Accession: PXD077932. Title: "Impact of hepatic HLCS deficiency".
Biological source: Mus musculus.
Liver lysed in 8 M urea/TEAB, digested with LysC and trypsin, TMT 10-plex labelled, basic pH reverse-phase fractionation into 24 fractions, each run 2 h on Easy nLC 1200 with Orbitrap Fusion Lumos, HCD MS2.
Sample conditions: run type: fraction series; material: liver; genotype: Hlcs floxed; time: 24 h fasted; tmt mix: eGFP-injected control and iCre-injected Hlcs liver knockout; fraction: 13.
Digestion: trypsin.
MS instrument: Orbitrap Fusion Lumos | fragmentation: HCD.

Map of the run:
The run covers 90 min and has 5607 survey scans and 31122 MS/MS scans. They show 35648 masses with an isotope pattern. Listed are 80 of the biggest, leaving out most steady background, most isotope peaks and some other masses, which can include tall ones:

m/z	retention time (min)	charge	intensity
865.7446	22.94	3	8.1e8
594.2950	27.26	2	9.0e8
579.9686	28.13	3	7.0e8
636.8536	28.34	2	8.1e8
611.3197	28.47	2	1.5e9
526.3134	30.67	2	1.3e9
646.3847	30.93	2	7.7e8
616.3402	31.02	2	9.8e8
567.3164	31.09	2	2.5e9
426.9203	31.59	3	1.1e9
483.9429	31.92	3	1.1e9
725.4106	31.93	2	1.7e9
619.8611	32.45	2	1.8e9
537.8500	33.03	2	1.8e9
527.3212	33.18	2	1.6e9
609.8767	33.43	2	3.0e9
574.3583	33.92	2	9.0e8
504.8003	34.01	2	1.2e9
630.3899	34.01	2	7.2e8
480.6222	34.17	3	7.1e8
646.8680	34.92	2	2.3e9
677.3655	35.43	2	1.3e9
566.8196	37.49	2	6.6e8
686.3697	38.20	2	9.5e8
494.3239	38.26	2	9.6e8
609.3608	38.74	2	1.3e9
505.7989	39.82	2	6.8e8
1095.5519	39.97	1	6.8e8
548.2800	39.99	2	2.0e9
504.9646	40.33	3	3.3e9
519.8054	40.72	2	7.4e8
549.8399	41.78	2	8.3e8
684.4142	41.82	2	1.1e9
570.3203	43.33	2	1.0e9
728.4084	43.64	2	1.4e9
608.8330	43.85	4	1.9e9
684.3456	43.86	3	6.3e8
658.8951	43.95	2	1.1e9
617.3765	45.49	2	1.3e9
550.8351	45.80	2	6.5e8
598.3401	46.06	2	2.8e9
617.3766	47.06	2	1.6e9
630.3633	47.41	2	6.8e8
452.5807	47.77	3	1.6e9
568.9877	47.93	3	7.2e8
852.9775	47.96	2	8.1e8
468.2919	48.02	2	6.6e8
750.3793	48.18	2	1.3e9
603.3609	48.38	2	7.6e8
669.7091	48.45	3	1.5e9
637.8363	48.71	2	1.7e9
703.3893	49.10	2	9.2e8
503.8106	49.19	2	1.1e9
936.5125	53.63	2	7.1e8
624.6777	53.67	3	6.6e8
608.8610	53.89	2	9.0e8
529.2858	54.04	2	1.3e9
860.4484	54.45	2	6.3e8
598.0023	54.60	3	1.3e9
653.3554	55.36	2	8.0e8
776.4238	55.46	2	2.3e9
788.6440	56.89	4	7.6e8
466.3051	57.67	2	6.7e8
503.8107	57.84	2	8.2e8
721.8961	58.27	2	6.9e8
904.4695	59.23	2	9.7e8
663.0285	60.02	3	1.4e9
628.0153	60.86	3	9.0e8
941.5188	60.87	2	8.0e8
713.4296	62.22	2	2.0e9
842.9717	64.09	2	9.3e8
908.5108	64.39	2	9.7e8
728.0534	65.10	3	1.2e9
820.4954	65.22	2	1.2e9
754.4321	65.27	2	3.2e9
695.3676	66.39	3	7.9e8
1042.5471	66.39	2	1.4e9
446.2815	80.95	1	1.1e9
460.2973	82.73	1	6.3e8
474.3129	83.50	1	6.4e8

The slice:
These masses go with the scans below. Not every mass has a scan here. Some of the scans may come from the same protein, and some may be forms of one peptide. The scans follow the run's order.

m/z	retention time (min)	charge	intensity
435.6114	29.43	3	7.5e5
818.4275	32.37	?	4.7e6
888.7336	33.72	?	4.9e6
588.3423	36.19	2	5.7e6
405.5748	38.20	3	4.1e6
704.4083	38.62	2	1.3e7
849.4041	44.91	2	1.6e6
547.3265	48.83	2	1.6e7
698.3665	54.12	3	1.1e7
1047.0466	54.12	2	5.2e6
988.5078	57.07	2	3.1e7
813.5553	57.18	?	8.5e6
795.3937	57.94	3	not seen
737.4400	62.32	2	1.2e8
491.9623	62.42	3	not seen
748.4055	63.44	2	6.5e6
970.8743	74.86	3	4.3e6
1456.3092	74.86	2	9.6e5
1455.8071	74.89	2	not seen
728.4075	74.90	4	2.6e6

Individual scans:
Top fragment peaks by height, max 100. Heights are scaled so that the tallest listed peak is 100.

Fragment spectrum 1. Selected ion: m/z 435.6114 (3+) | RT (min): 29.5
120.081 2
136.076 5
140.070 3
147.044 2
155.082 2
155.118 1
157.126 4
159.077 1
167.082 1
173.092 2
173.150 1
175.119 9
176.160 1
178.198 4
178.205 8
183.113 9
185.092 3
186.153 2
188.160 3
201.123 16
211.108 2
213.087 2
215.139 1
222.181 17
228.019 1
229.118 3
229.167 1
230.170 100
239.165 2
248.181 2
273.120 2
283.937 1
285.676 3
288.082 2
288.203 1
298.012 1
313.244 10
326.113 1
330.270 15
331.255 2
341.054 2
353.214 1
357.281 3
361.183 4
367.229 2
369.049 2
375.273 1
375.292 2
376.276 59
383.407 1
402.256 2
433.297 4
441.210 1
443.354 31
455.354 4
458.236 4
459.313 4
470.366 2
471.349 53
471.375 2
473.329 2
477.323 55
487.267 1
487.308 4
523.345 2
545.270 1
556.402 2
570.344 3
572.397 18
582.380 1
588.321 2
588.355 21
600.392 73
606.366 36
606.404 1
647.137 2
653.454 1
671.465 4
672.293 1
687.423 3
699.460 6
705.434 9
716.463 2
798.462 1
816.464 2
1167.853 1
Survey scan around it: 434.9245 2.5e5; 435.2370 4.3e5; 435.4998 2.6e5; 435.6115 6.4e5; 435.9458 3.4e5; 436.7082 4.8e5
Candidates: {"K(+229.16)IEVETK(+229.16)": 0.75}
Assigned peaks: {"internal EV-CO": 201.123, "internal EV-H2O": 211.108, "internal EV": 229.118, "whole tag": 230.170, "y2^2+": 239.165, "a1": 330.270, "y1": 376.276, "a2": 443.354, "y2-H2O": 459.313, "b2": 471.349, "y2": 477.323, "a3": 572.397, "b3-H2O": 582.380, "y3-H2O": 588.355, "b3": 600.392, "y3": 606.366, "a4": 671.465, "y4-H2O": 687.423, "b4": 699.460, "y4": 705.434, "y5-H2O": 816.464}

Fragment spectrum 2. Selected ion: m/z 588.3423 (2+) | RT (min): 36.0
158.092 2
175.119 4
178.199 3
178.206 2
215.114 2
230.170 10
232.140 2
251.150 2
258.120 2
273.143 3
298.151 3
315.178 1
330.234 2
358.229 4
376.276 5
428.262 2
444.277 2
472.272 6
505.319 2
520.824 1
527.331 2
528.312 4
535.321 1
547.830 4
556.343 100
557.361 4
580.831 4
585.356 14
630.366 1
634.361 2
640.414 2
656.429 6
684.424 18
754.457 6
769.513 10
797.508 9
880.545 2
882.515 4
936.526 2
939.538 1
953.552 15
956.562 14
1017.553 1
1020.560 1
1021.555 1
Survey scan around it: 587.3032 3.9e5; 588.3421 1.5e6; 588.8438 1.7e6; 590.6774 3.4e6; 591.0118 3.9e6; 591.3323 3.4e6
Candidates: {"(+229.16)-QNLVIM(+15.99)GR": 0.99}
Assigned peaks: {"y1-NH3": 158.092, "y1": 175.119, "y2-NH3": 215.114, "whole tag": 230.170, "y2": 232.140, "y3-CH4SO": 315.178, "a1": 330.234, "b1": 358.229, "y4-CH4SO": 428.262, "a2": 444.277, "b2": 472.272, "y5-CH4SO": 527.331, "parent-CH4SO^2+": 556.343, "a3": 557.361, "b3": 585.356, "y6-CH4SO": 640.414, "a4": 656.429, "b4": 684.424, "y7-CH4SO": 754.457, "a5": 769.513, "b5": 797.508, "b6-CH4SO": 880.545}

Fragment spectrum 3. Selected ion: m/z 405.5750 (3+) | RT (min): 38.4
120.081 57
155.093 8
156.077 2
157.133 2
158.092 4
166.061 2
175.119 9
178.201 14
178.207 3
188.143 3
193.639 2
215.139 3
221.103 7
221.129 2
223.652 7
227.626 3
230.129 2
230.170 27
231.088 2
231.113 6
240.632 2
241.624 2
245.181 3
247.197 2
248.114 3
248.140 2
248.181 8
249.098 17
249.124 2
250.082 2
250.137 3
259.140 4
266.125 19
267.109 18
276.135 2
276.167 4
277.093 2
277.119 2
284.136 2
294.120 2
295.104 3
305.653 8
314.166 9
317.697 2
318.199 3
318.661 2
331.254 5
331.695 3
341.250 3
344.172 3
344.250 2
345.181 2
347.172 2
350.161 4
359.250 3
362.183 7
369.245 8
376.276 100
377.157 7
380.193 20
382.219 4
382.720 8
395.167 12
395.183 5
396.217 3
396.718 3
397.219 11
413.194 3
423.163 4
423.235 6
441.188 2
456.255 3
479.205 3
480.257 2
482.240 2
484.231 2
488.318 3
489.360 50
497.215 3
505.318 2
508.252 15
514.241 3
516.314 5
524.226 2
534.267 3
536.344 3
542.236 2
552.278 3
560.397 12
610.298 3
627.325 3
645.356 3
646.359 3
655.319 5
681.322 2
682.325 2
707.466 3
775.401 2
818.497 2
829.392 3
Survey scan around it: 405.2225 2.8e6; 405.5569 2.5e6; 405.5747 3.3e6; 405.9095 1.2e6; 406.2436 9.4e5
Candidates: {"LEHQFALK(+229.16)": 0.98}
Assigned peaks: {"immonium F": 120.081, "a2": 215.139, "whole tag": 230.170, "y2^2+": 245.181, "internal QF-CO": 248.140, "internal EH-H2O": 249.098, "internal HQ": 266.125, "internal EH": 267.109, "internal QF": 276.135, "internal QFA": 347.172, "y1-NH3": 359.250, "b3-H2O": 362.183, "y1": 376.276, "internal EHQ-H2O": 377.157, "b3": 380.193, "internal EHQ": 395.167, "internal HQF": 413.194, "a4": 480.257, "internal HQFA": 484.231, "y2": 489.360, "b4": 508.252, "internal EHQF": 542.236, "y3": 560.397, "a5": 627.325, "b5": 655.319, "y4": 707.466, "y5-NH3": 818.497}

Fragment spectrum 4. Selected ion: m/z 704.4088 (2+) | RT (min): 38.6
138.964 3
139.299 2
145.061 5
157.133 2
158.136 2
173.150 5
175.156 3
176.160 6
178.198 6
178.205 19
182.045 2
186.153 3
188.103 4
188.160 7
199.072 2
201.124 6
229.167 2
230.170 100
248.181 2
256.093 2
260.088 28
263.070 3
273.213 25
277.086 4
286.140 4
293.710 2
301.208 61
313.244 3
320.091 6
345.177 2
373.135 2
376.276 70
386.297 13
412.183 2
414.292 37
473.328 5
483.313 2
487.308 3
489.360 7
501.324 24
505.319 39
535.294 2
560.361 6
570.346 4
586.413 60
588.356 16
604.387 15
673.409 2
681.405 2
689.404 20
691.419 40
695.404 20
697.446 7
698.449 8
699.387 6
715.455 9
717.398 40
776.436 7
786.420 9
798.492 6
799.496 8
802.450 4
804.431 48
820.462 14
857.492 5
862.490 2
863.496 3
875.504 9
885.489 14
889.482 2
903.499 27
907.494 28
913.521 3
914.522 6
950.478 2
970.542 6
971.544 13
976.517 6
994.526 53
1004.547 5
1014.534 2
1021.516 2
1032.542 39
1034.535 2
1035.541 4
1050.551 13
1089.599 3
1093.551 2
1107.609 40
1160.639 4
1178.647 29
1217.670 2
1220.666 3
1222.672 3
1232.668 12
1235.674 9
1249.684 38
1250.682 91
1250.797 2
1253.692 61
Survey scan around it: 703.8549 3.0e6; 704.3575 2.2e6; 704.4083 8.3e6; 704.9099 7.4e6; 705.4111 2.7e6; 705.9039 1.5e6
Candidates: {"(+229.16)-ALSSESVEK(+229.16)": 0.99}
Assigned peaks: {"internal LS": 201.124, "whole tag": 230.170, "a1": 273.213, "b1": 301.208, "y1": 376.276, "a2": 386.297, "b2": 414.292, "a3": 473.328, "b3-H2O": 483.313, "y2-H2O": 487.308, "b3": 501.324, "y2": 505.319, "a4": 560.361, "b4-H2O": 570.346, "b4": 588.356, "y3": 604.387, "y4-H2O": 673.409, "a5": 689.404, "y4": 691.419, "parent-H2O^2+": 695.404, "b5-H2O": 699.387, "b5": 717.398, "a6": 776.436, "b6-H2O": 786.420, "y5-H2O": 802.450, "b6": 804.431, "y5": 820.462, "a7": 875.504, "b7-H2O": 885.489, "y6-H2O": 889.482, "b7": 903.499, "y6": 907.494, "y7-H2O": 976.517, "y7": 994.526, "a8": 1004.547, "b8-H2O": 1014.534, "b8": 1032.542, "y8-H2O": 1089.599, "y8": 1107.609}

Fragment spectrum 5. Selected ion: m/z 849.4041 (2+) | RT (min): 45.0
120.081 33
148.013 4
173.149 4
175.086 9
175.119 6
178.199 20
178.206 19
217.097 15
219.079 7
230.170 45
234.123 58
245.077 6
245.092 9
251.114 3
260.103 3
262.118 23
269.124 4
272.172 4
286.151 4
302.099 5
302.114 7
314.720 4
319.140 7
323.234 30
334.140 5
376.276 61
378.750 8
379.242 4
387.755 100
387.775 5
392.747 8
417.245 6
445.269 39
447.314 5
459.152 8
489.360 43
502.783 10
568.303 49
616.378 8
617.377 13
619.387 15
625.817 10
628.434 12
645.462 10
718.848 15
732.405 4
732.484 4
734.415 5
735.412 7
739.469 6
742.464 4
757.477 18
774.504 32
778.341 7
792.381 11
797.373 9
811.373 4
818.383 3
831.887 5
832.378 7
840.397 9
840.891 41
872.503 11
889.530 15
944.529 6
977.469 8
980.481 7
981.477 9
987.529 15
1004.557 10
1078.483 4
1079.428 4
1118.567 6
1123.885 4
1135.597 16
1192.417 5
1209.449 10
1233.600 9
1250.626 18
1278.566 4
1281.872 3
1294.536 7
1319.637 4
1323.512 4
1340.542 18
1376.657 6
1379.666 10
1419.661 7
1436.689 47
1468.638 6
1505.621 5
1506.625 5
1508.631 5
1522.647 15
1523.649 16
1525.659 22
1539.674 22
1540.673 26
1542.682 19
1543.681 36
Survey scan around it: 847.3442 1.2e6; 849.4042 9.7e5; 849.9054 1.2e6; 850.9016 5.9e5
Candidates: {"NFGEDMDDERLK(+229.16)": 0.99}
Assigned peaks: {"immonium F": 120.081, "whole tag": 230.170, "a2": 234.123, "internal ED": 245.077, "b2-NH3": 245.092, "b2": 262.118, "internal ER": 286.151, "internal GED": 302.099, "b3-NH3": 302.114, "b3": 319.140, "internal FGE": 334.140, "y1": 376.276, "y2": 489.360, "y6^2+": 502.783, "y7^2+": 568.303, "y8^2+": 625.817, "y3-NH3": 628.434, "y3": 645.462, "y10^2+": 718.848, "y4-NH3": 757.477, "y4": 774.504, "y11^2+": 792.381, "parent-H2O^2+": 840.397, "parent-NH3^2+": 840.891, "y5-NH3": 872.503, "y5": 889.530, "y6-NH3": 987.529, "y6": 1004.557, "y7-NH3": 1118.567, "y7": 1135.597, "b10-NH3": 1192.417, "b10": 1209.449, "y8-NH3": 1233.600, "y8": 1250.626, "y9": 1379.666, "y10-NH3": 1419.661, "y10": 1436.689}

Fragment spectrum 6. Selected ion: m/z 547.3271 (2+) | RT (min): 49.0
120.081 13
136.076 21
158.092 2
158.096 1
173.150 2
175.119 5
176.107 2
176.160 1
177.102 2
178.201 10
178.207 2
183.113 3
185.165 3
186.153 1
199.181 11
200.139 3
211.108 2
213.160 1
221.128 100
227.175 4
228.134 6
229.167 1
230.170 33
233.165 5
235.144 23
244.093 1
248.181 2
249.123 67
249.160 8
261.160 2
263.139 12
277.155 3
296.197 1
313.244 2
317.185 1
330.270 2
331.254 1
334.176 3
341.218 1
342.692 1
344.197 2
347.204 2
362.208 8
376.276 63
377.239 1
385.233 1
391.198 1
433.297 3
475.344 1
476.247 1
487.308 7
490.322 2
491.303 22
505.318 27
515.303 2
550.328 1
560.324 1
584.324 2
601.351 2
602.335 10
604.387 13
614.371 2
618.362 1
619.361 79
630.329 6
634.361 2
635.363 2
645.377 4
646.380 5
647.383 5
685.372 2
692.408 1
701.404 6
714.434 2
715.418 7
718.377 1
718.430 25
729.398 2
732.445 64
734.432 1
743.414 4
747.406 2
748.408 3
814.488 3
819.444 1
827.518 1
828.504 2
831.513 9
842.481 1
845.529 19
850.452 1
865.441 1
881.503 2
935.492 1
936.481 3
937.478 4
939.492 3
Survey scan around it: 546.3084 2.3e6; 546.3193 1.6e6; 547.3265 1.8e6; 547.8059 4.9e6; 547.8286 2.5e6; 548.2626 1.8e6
Candidates: {"TFILNEK(+229.16)": 0.98}
Assigned peaks: {"immonium F": 120.081, "internal IL-CO": 199.181, "internal LN-CO": 200.139, "a2": 221.128, "internal IL": 227.175, "internal LN": 228.134, "whole tag": 230.170, "internal FI-CO": 233.165, "internal NE": 244.093, "b2": 249.123, "internal FI": 261.160, "internal ILN": 341.218, "b3-H2O": 344.197, "b3": 362.208, "y1": 376.276, "y2-H2O": 487.308, "y2": 505.318, "y3-H2O": 601.351, "y3-NH3": 602.335, "y3": 619.361, "y4-H2O": 714.434, "y4-NH3": 715.418, "b6": 718.377, "y4": 732.445, "y5-H2O": 827.518, "y5-NH3": 828.504, "y5": 845.529}

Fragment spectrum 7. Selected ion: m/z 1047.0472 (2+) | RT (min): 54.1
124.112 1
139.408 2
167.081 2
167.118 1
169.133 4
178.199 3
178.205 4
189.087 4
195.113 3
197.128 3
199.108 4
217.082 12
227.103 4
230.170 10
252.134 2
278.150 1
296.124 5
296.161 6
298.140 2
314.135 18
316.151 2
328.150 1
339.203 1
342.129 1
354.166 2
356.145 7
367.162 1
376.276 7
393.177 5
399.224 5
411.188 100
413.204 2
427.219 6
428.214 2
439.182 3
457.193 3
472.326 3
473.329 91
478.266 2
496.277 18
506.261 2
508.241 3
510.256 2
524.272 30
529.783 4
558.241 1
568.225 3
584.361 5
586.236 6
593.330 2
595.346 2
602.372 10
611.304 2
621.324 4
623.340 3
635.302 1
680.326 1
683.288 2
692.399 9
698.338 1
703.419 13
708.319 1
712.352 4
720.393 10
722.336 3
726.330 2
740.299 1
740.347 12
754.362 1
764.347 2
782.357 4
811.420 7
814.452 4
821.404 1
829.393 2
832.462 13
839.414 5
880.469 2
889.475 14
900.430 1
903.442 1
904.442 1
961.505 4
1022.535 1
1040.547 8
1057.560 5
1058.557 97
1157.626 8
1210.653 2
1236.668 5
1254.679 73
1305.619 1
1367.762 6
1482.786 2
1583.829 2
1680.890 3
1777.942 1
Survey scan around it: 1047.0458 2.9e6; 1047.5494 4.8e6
Candidates: {"SEVPPTDIPVPEETEPK(+229.16)": 0.99}
Assigned peaks: {"internal PP-CO": 167.118, "internal VP-CO": 169.133, "a2": 189.087, "internal PP": 195.113, "internal VP": 197.128, "internal PT": 199.108, "b2": 217.082, "internal PE": 227.103, "whole tag": 230.170, "internal PPT-H2O": 278.150, "internal PTD-H2O": 296.124, "internal PPT": 296.161, "b3-H2O": 298.140, "internal PTD": 314.135, "b3": 316.151, "internal TEP": 328.150, "internal PEE": 356.145, "y1": 376.276, "internal PPTD": 411.188, "b4": 413.204, "internal PTDI": 427.219, "internal PEET": 457.193, "y2": 473.329, "b5": 510.256, "internal PPTDI": 524.272, "y3-H2O": 584.361, "internal PEETE": 586.236, "y3": 602.372, "b6": 611.304, "internal PPTDIP": 621.324, "internal PTDIPV": 623.340, "internal PEETEP": 683.288, "a7": 698.338, "y4": 703.419, "b7-H2O": 708.319, "b7": 726.330, "a8": 811.420, "y5-H2O": 814.452, "b8-H2O": 821.404, "y5": 832.462, "b8": 839.414, "y14-H2O^2+": 880.469, "y14^2+": 889.475, "y6": 961.505, "y7-H2O": 1040.547, "y7": 1058.557, "y8": 1157.626, "y9-H2O": 1236.668, "y9": 1254.679, "y10": 1367.762, "y11": 1482.786, "y12": 1583.829, "y13": 1680.890, "y14": 1777.942}

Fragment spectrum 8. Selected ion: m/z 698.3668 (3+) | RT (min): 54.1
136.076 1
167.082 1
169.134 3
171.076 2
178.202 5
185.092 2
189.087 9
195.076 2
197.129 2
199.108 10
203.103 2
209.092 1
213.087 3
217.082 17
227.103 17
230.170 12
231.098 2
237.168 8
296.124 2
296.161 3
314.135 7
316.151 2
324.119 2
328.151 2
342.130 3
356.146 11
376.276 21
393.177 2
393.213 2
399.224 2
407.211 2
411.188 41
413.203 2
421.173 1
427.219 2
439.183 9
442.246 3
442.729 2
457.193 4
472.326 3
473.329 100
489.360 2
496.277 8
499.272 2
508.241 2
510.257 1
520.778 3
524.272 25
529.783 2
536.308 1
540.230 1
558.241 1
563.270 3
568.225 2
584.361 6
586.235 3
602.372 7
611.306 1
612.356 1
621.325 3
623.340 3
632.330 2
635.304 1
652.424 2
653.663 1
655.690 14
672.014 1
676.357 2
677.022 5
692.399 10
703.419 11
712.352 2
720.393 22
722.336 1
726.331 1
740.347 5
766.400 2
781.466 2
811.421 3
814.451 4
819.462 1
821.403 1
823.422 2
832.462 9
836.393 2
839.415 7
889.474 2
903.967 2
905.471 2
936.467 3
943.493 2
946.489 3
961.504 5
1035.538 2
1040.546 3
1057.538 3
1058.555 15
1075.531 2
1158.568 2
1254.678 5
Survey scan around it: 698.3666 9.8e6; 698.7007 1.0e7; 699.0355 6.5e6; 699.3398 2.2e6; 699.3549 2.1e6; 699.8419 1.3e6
Same neutral mass as scan 7, in a different charge state and at about the same time. The peaks in common include that scan's y2, y3, y4, y5, y6, y7, y9 and y14^2+.
Candidates: {"SEVPPTDIPVPEETEPK(+229.16)": 0.99}
Assigned peaks: {"internal VP-CO": 169.134, "a2": 189.087, "internal VP": 197.129, "internal PT": 199.108, "internal ET-CO": 203.103, "internal PE-H2O": 209.092, "internal ET-H2O": 213.087, "b2": 217.082, "internal PE": 227.103, "whole tag": 230.170, "internal ET": 231.098, "y2^2+": 237.168, "internal PTD-H2O": 296.124, "internal PPT": 296.161, "internal PTD": 314.135, "b3": 316.151, "internal TEP": 328.151, "internal PEE": 356.146, "y1": 376.276, "internal PPTD": 411.188, "b4": 413.203, "internal PTDI": 427.219, "internal PEET": 457.193, "y2": 473.329, "b5": 510.257, "y7-H2O^2+": 520.778, "internal PPTDI": 524.272, "y7^2+": 529.783, "y3-H2O": 584.361, "internal PEETE": 586.235, "y3": 602.372, "b6": 611.306, "internal PPTDIP": 621.325, "internal PTDIPV": 623.340, "y4": 703.419, "b7": 726.331, "a8": 811.421, "y5-H2O": 814.451, "b8-H2O": 821.403, "y5": 832.462, "b8": 839.415, "y14^2+": 889.474, "b9": 936.467, "y6-H2O": 943.493, "y6": 961.504, "b10": 1035.538, "y7-H2O": 1040.546, "y7": 1058.555, "y9": 1254.678}

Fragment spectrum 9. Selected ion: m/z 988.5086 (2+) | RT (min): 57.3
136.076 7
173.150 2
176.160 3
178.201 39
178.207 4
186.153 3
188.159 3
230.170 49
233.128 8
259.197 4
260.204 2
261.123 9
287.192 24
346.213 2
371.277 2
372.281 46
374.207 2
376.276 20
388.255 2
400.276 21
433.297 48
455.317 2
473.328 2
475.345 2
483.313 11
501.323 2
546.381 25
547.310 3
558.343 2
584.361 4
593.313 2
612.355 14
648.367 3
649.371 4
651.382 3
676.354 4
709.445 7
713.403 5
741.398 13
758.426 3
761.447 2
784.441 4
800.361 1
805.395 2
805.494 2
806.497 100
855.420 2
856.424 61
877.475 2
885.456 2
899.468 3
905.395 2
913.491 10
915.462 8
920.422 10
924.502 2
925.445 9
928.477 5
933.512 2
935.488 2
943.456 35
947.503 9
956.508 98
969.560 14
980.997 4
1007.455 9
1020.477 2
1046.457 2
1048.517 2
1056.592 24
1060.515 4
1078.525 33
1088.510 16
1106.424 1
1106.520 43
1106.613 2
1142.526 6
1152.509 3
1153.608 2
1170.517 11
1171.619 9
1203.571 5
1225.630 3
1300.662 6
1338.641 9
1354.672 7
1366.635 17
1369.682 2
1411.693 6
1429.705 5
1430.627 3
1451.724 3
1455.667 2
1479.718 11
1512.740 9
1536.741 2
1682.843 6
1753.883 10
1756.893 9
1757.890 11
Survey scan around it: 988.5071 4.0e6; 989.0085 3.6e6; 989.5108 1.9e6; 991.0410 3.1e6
Candidates: {"(+229.16)-GIM(+15.99)EEDSYPYIGK(+229.16)": 0.99}
Assigned peaks: {"immonium Y": 136.076, "whole tag": 230.170, "a1": 259.197, "b1": 287.192, "a2": 372.281, "internal PYI": 374.207, "y1": 376.276, "b2": 400.276, "y2": 433.297, "b3-CH4SO": 483.313, "y3": 546.381, "b3": 547.310, "b4-CH4SO": 612.355, "b4": 676.354, "y4": 709.445, "b5-CH4SO": 741.398, "b5": 805.395, "y5": 806.497, "b6-CH4SO": 856.424, "b6": 920.422, "b7-CH4SO": 943.456, "parent-CH4SO^2+": 956.508, "y6": 969.560, "b7": 1007.455, "y7": 1056.592, "b8-CH4SO": 1106.520, "a8": 1142.526, "b8-H2O": 1152.509, "y8-H2O": 1153.608, "b8": 1170.517, "y8": 1171.619, "b9-CH4SO": 1203.571, "y9": 1300.662, "b10-CH4SO": 1366.635, "y10-H2O": 1411.693, "y10": 1429.705, "b10": 1430.627, "b11-CH4SO": 1479.718, "y11-CH4SO": 1512.740, "b12-CH4SO": 1536.741}

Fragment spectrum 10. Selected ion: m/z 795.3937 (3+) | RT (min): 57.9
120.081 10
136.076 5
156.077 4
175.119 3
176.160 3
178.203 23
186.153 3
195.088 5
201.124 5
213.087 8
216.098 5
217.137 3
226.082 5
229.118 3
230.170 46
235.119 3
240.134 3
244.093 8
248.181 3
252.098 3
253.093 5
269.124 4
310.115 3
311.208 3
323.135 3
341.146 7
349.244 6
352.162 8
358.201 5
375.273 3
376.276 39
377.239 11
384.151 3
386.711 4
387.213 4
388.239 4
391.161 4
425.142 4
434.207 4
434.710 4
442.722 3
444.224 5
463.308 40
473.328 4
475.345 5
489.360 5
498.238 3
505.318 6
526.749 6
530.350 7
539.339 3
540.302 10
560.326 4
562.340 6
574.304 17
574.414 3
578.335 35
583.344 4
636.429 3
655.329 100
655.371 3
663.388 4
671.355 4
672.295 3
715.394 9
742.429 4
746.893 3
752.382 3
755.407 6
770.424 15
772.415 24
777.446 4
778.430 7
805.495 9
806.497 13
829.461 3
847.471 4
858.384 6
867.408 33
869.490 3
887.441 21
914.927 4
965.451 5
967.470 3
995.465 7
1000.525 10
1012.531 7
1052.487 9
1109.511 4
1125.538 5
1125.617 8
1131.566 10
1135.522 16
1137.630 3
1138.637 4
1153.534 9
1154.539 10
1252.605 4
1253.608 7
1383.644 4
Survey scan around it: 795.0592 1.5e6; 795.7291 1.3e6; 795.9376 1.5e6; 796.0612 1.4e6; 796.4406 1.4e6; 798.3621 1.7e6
Candidates: {"(+229.16)-FYDPDQGTVMIDGHDSK(+229.16) with an M+1 precursor": 0.99}
Assigned peaks: {"immonium F": 120.081, "immonium Y": 136.076, "internal GH": 195.088, "internal TV": 201.124, "internal DP": 213.087, "internal DQ-CO": 216.098, "internal ID": 229.118, "whole tag": 230.170, "internal DQ": 244.093, "internal HD": 253.093, "internal DGH": 310.115, "internal PDQ": 341.146, "a1": 349.244, "y4^2+": 358.201, "y1": 376.276, "b1": 377.239, "y5^2+": 386.711, "y5^2+ isotope": 387.213, "internal DGHD": 425.142, "y6^2+": 444.224, "y2": 463.308, "b2": 540.302, "y3-H2O": 560.326, "y3": 578.335, "b3": 655.329, "y4": 715.394, "b4": 752.382, "y5": 772.415, "b5": 867.408, "y6": 887.441, "a6": 967.470, "b6": 995.465, "y7": 1000.525, "b7": 1052.487, "a8": 1125.538, "y8": 1131.566, "b8-H2O": 1135.522, "b8": 1153.534, "b8 isotope": 1154.539, "b9": 1252.605, "b9 isotope": 1253.608, "b10": 1383.644}

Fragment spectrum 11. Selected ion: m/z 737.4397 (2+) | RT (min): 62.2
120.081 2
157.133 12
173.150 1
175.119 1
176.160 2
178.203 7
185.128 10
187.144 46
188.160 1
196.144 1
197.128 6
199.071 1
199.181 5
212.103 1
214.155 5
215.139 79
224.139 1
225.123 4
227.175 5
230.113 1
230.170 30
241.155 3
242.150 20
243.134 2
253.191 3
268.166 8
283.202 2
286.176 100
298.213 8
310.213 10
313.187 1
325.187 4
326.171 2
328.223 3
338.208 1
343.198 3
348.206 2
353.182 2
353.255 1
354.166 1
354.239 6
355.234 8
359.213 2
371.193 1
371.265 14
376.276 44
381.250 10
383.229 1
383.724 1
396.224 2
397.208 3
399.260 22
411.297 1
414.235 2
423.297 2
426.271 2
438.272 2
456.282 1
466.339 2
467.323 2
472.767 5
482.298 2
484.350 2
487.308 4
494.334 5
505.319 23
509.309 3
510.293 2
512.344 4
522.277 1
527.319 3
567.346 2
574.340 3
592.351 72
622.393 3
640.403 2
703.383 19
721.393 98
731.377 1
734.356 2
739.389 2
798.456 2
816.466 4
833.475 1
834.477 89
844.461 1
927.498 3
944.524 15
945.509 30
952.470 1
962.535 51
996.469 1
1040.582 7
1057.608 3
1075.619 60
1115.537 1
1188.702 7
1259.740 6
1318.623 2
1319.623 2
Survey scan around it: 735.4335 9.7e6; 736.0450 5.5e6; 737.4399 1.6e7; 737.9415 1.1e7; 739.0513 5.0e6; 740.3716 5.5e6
Candidates: {"TLAILQIESEK(+229.16)": 0.99}
Assigned peaks: {"internal LA-CO": 157.133, "internal LA": 185.128, "a2": 187.144, "b2-H2O": 197.128, "internal IL-CO": 199.181, "internal LQ-CO": 214.155, "b2": 215.139, "internal IE-H2O": 225.123, "internal IL": 227.175, "whole tag": 230.170, "internal LQ": 242.150, "internal IE": 243.134, "b3-H2O": 268.166, "b3": 286.176, "internal LAI": 298.213, "internal QIE-H2O": 353.182, "internal ILQ": 355.234, "internal QIE": 371.193, "a4": 371.265, "y1": 376.276, "b4-H2O": 381.250, "b4": 399.260, "internal LAIL": 411.297, "internal AILQ": 426.271, "y6-H2O^2+": 472.767, "a5": 484.350, "y2-H2O": 487.308, "b5-H2O": 494.334, "y2": 505.319, "b5": 512.344, "y3-H2O": 574.340, "y3": 592.351, "b6-H2O": 622.393, "b6": 640.403, "y4-H2O": 703.383, "y4": 721.393, "y5-H2O": 816.466, "y5": 834.477, "y6-H2O": 944.524, "y6-NH3": 945.509, "y6": 962.535, "y7-H2O": 1057.608, "y7": 1075.619, "y8": 1188.702, "y9": 1259.740}

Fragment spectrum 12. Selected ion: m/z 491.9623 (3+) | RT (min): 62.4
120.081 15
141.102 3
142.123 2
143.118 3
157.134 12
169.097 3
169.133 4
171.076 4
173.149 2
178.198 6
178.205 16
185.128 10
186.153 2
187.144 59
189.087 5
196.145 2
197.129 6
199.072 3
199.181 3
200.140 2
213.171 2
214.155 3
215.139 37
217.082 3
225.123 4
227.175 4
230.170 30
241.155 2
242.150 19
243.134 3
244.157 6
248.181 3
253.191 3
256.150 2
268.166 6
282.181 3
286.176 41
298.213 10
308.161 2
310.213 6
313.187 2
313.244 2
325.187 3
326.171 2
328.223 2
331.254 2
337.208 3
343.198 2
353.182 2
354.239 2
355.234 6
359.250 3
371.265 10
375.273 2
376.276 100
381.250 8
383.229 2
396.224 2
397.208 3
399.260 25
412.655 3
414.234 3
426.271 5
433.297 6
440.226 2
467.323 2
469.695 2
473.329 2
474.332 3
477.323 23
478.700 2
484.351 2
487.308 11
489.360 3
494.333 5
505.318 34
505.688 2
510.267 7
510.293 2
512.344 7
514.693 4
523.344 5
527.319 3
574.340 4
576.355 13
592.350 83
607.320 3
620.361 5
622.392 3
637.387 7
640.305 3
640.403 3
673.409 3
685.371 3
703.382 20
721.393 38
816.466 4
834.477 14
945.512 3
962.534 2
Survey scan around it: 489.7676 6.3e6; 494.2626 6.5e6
Same neutral mass as scan 11, at another charge and at about the same time. Recurring here: scan 11's b5, b6, y1, y2, y3, y4, y5 and y6.
Candidates: {"TLAILQIESEK(+229.16)": 0.99}
Assigned peaks: {"internal LA-CO": 157.134, "internal LA": 185.128, "a2": 187.144, "internal ES-CO": 189.087, "b2-H2O": 197.129, "internal ES-H2O": 199.072, "internal IL-CO": 199.181, "internal LQ-CO": 214.155, "b2": 215.139, "internal ES": 217.082, "internal IE-H2O": 225.123, "internal IL": 227.175, "whole tag": 230.170, "internal LQ": 242.150, "internal IE": 243.134, "y2-H2O^2+": 244.157, "b3-H2O": 268.166, "b3": 286.176, "internal LAI": 298.213, "internal ILQ": 355.234, "y1-NH3": 359.250, "a4": 371.265, "y1": 376.276, "b4-H2O": 381.250, "b4": 399.260, "internal AILQ": 426.271, "a5": 484.351, "y2-H2O": 487.308, "b5-H2O": 494.333, "y2": 505.318, "b5": 512.344, "y3-H2O": 574.340, "y3": 592.350, "b6-H2O": 622.392, "b6": 640.403, "y4-H2O": 703.382, "y4": 721.393, "y5-H2O": 816.466, "y5": 834.477, "y6-NH3": 945.512, "y6": 962.534}

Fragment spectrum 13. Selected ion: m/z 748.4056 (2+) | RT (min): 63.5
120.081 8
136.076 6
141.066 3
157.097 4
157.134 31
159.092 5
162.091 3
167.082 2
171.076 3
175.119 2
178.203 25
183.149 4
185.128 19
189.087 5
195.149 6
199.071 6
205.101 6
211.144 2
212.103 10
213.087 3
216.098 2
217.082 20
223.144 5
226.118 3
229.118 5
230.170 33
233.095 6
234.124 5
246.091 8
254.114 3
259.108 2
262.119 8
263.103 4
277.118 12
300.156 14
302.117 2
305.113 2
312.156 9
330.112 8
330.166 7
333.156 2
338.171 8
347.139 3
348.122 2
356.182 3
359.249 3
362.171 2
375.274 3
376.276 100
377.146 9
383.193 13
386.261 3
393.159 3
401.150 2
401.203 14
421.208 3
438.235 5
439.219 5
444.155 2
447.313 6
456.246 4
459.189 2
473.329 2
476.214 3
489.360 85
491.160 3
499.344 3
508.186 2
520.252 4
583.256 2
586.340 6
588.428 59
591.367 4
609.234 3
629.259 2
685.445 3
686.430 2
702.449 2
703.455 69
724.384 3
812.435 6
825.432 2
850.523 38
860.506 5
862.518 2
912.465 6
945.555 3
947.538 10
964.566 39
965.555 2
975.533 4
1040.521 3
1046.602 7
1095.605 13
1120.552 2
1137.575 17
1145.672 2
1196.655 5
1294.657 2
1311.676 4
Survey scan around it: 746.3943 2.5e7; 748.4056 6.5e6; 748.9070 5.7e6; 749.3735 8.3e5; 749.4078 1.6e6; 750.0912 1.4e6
Candidates: {"ALDTMNFDVIK(+229.16)": 0.99}
Assigned peaks: {"immonium F": 120.081, "a2": 157.134, "b2": 185.128, "internal DT-CO": 189.087, "internal DT-H2O": 199.071, "internal TM-CO": 205.101, "internal DT": 217.082, "internal LD": 229.118, "whole tag": 230.170, "internal TM": 233.095, "internal NF-CO": 234.124, "internal MN": 246.091, "internal NF": 262.119, "internal FD": 263.103, "b3": 300.156, "internal LDT-H2O": 312.156, "internal DTM-H2O": 330.112, "internal LDT": 330.166, "internal TMN": 347.139, "internal DTM": 348.122, "y1-NH3": 359.249, "internal FDV": 362.171, "y1": 376.276, "internal NFD": 377.146, "b4-H2O": 383.193, "internal MNF": 393.159, "b4": 401.203, "internal NFDV": 476.214, "y2": 489.360, "internal MNFD": 508.186, "y3": 588.428, "b6-NH3": 629.259, "y4-H2O": 685.445, "y4-NH3": 686.430, "y4": 703.455, "y5": 850.523, "y6-NH3": 947.538, "y6": 964.566, "y7": 1095.605, "y8": 1196.655, "y9-NH3": 1294.657, "y9": 1311.676}

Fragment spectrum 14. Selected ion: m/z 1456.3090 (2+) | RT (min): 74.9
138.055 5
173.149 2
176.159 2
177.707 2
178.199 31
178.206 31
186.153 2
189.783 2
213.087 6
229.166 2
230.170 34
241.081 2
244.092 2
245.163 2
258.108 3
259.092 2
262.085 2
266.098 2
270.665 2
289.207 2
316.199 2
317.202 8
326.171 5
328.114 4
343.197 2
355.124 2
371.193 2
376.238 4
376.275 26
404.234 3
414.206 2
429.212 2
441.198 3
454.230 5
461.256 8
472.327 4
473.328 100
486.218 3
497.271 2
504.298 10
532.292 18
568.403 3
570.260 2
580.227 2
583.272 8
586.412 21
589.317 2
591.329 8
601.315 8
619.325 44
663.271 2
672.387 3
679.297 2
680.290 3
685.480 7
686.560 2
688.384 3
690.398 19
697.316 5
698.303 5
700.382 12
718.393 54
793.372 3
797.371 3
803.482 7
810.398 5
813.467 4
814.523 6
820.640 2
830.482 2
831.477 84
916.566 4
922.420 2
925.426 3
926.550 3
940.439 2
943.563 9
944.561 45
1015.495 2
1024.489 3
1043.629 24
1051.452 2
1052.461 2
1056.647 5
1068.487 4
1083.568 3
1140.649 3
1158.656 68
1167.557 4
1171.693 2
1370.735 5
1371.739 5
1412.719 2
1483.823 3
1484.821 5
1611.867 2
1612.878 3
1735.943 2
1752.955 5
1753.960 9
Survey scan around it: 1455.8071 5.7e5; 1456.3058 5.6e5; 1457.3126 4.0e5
Candidates: {"(+229.16)-SSGASVLIVDPDLQENLEEVLPK(+229.16) with an M+1 precursor": 0.98}
Assigned peaks: {"internal DP": 213.087, "whole tag": 230.170, "internal EE-H2O": 241.081, "internal EN": 244.092, "internal QE": 258.108, "internal EE": 259.092, "a1": 289.207, "b1": 317.202, "internal PDL": 326.171, "internal DPD": 328.114, "internal LQE": 371.193, "a2": 376.238, "y1": 376.275, "b2": 404.234, "internal DPDL": 441.198, "internal PDLQ": 454.230, "b3": 461.256, "y2": 473.328, "internal DLQE": 486.218, "a4": 504.298, "b4": 532.292, "y3-H2O": 568.403, "internal PDLQE": 583.272, "y3": 586.412, "a5": 591.329, "b5-H2O": 601.315, "b5": 619.325, "y4": 685.480, "a6": 690.398, "internal PDLQEN": 697.316, "b6-H2O": 700.382, "b6": 718.393, "a7": 803.482, "b7-H2O": 813.467, "y5": 814.523, "b7": 831.477, "a8": 916.566, "b8-H2O": 926.550, "y6": 943.563, "b8": 944.561, "b9": 1043.629, "y7": 1056.647, "b10-H2O": 1140.649, "b10": 1158.656, "b12": 1370.735, "b12 isotope": 1371.739, "b13": 1483.823, "b13 isotope": 1484.821, "b14": 1611.867, "b14 isotope": 1612.878, "y13-NH3": 1735.943, "y13": 1752.955, "y13 isotope": 1753.960}

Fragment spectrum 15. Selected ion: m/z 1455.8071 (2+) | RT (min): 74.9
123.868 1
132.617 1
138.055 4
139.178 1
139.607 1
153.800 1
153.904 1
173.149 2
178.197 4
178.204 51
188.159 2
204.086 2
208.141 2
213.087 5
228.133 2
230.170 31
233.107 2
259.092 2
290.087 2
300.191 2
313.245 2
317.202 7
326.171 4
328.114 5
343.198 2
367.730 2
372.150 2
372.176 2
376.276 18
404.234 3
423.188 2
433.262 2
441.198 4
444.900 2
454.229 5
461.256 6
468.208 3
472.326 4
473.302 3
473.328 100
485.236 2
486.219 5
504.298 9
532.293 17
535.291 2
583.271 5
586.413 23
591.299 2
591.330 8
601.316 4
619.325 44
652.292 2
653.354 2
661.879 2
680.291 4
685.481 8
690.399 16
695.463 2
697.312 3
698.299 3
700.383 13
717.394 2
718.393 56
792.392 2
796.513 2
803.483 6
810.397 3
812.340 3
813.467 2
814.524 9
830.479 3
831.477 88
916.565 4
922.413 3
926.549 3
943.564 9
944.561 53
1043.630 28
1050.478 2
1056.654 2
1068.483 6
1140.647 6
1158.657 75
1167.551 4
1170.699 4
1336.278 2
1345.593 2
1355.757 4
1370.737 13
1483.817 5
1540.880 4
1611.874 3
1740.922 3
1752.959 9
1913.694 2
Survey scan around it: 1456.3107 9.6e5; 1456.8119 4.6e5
Candidates: {"(+229.16)-SSGASVLIVDPDLQENLEEVLPK(+229.16)": 0.99}
Assigned peaks: {"internal DP": 213.087, "internal NL": 228.133, "whole tag": 230.170, "internal EE": 259.092, "internal SVL": 300.191, "b1": 317.202, "internal PDL": 326.171, "internal DPD": 328.114, "internal QEN": 372.150, "internal LEE": 372.176, "y1": 376.276, "b2": 404.234, "a3": 433.262, "internal DPDL": 441.198, "internal PDLQ": 454.229, "b3": 461.256, "y2": 473.328, "internal LQEN": 485.236, "internal DLQE": 486.219, "a4": 504.298, "b4": 532.293, "internal PDLQE": 583.271, "y3": 586.413, "a5": 591.330, "b5-H2O": 601.316, "b5": 619.325, "y4": 685.481, "a6": 690.399, "internal PDLQEN": 697.312, "b6-H2O": 700.383, "b6": 718.393, "y5-H2O": 796.513, "a7": 803.483, "b7-H2O": 813.467, "y5": 814.524, "b7": 831.477, "a8": 916.565, "b8-H2O": 926.549, "y6": 943.564, "b8": 944.561, "b9": 1043.630, "y7": 1056.654, "b10-H2O": 1140.647, "b10": 1158.657, "y8": 1170.699, "b12": 1370.737, "b13": 1483.817, "y11": 1540.880, "b14": 1611.874, "b15": 1740.922, "y13": 1752.959}

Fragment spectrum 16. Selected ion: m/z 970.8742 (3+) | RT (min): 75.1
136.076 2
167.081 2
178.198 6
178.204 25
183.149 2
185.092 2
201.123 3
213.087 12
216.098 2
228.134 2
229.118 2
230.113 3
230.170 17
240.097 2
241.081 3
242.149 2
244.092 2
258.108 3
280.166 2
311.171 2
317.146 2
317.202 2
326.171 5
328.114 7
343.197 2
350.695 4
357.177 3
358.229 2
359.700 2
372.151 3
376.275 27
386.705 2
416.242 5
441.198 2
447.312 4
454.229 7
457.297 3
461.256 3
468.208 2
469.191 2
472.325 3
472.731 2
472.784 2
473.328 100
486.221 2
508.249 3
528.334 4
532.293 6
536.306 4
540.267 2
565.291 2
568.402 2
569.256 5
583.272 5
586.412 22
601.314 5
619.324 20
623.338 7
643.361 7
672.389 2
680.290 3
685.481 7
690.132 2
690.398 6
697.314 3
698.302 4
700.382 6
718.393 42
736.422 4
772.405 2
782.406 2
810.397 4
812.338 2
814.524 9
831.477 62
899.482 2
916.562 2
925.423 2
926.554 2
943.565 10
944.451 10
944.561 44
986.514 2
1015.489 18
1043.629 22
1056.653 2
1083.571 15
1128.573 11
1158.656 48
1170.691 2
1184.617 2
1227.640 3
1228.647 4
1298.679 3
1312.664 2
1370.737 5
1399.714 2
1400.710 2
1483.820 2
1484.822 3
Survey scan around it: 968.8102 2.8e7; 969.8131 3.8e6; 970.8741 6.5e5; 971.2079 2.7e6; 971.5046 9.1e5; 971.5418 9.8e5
The same neutral mass as scan 15, in a different charge state and at about the same time. Shared peaks include scan 15's y1, y2, y3, y4, y5, y6, y7 and y8.
Candidates: {"(+229.16)-SSGASVLIVDPDLQENLEEVLPK(+229.16)": 0.99}
Assigned peaks: {"internal DP-CO": 185.092, "internal DL-CO": 201.123, "internal DP": 213.087, "internal SGA": 216.098, "internal NL": 228.134, "internal DL": 229.118, "internal QE-CO": 230.113, "whole tag": 230.170, "internal QE-H2O": 240.097, "internal LQ": 242.149, "internal EN": 244.092, "internal QE": 258.108, "b1": 317.202, "internal PDL": 326.171, "internal DPD": 328.114, "internal DLQ": 357.177, "internal QEN": 372.151, "y1": 376.275, "internal DPDL": 441.198, "internal PDLQ": 454.229, "b3": 461.256, "y2": 473.328, "internal DLQE": 486.221, "b4": 532.293, "y3-H2O": 568.402, "internal PDLQE": 583.272, "y3": 586.412, "b5-H2O": 601.314, "b5": 619.324, "y4": 685.481, "a6": 690.398, "internal PDLQEN": 697.314, "b6-H2O": 700.382, "b6": 718.393, "y5": 814.524, "b7": 831.477, "a8": 916.562, "b8-H2O": 926.554, "y6": 943.565, "b8": 944.561, "b9": 1043.629, "y7": 1056.653, "b10": 1158.656, "y8": 1170.691, "b12": 1370.737, "b13": 1483.820, "b13 isotope": 1484.822}

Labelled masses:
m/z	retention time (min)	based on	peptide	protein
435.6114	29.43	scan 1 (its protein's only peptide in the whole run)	K(+229.16)IEVETK(+229.16) (uncertain)	Ascc1, if the peptide is right (rests on one peptide)
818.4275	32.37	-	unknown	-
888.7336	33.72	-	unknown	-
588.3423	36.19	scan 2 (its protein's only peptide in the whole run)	(+229.16)-QNLVIM(+15.99)GR	Dhfr (rests on one peptide)
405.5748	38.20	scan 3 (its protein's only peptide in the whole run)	LEHQFALK(+229.16)	Man2b1 (rests on one peptide)
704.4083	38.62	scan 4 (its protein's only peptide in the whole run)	(+229.16)-ALSSESVEK(+229.16)	Pdk4 (rests on one peptide)
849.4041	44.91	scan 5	NFGEDMDDERLK(+229.16)	Pabpc1
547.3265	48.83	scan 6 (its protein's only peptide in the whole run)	TFILNEK(+229.16)	Ptcd3 (rests on one peptide)
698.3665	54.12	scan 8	SEVPPTDIPVPEETEPK(+229.16)	Prkcsh
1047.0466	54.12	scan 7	SEVPPTDIPVPEETEPK(+229.16)	Prkcsh
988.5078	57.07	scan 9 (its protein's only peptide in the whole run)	(+229.16)-GIM(+15.99)EEDSYPYIGK(+229.16)	Ctsh (rests on one peptide)
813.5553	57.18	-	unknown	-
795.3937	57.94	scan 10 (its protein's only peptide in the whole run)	(+229.16)-FYDPDQGTVMIDGHDSK(+229.16) with an M+1 precursor	Abcb11 (rests on one peptide)
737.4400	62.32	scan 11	TLAILQIESEK(+229.16)	Ndufb5
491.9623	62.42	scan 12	TLAILQIESEK(+229.16)	Ndufb5
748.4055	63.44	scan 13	ALDTMNFDVIK(+229.16)	Pabpc1
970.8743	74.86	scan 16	(+229.16)-SSGASVLIVDPDLQENLEEVLPK(+229.16)	Slc27a5
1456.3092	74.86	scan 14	(+229.16)-SSGASVLIVDPDLQENLEEVLPK(+229.16) with an M+1 precursor	Slc27a5
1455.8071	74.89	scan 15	(+229.16)-SSGASVLIVDPDLQENLEEVLPK(+229.16)	Slc27a5
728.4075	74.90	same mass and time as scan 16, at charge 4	(+229.16)-SSGASVLIVDPDLQENLEEVLPK(+229.16)	Slc27a5

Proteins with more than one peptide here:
- Scans 5 and 13: 2 peptides of Polyadenylate-binding protein 1 (Pabpc1, P29341). These scans cover residues 68-78 and 197-208 of its 636 residues.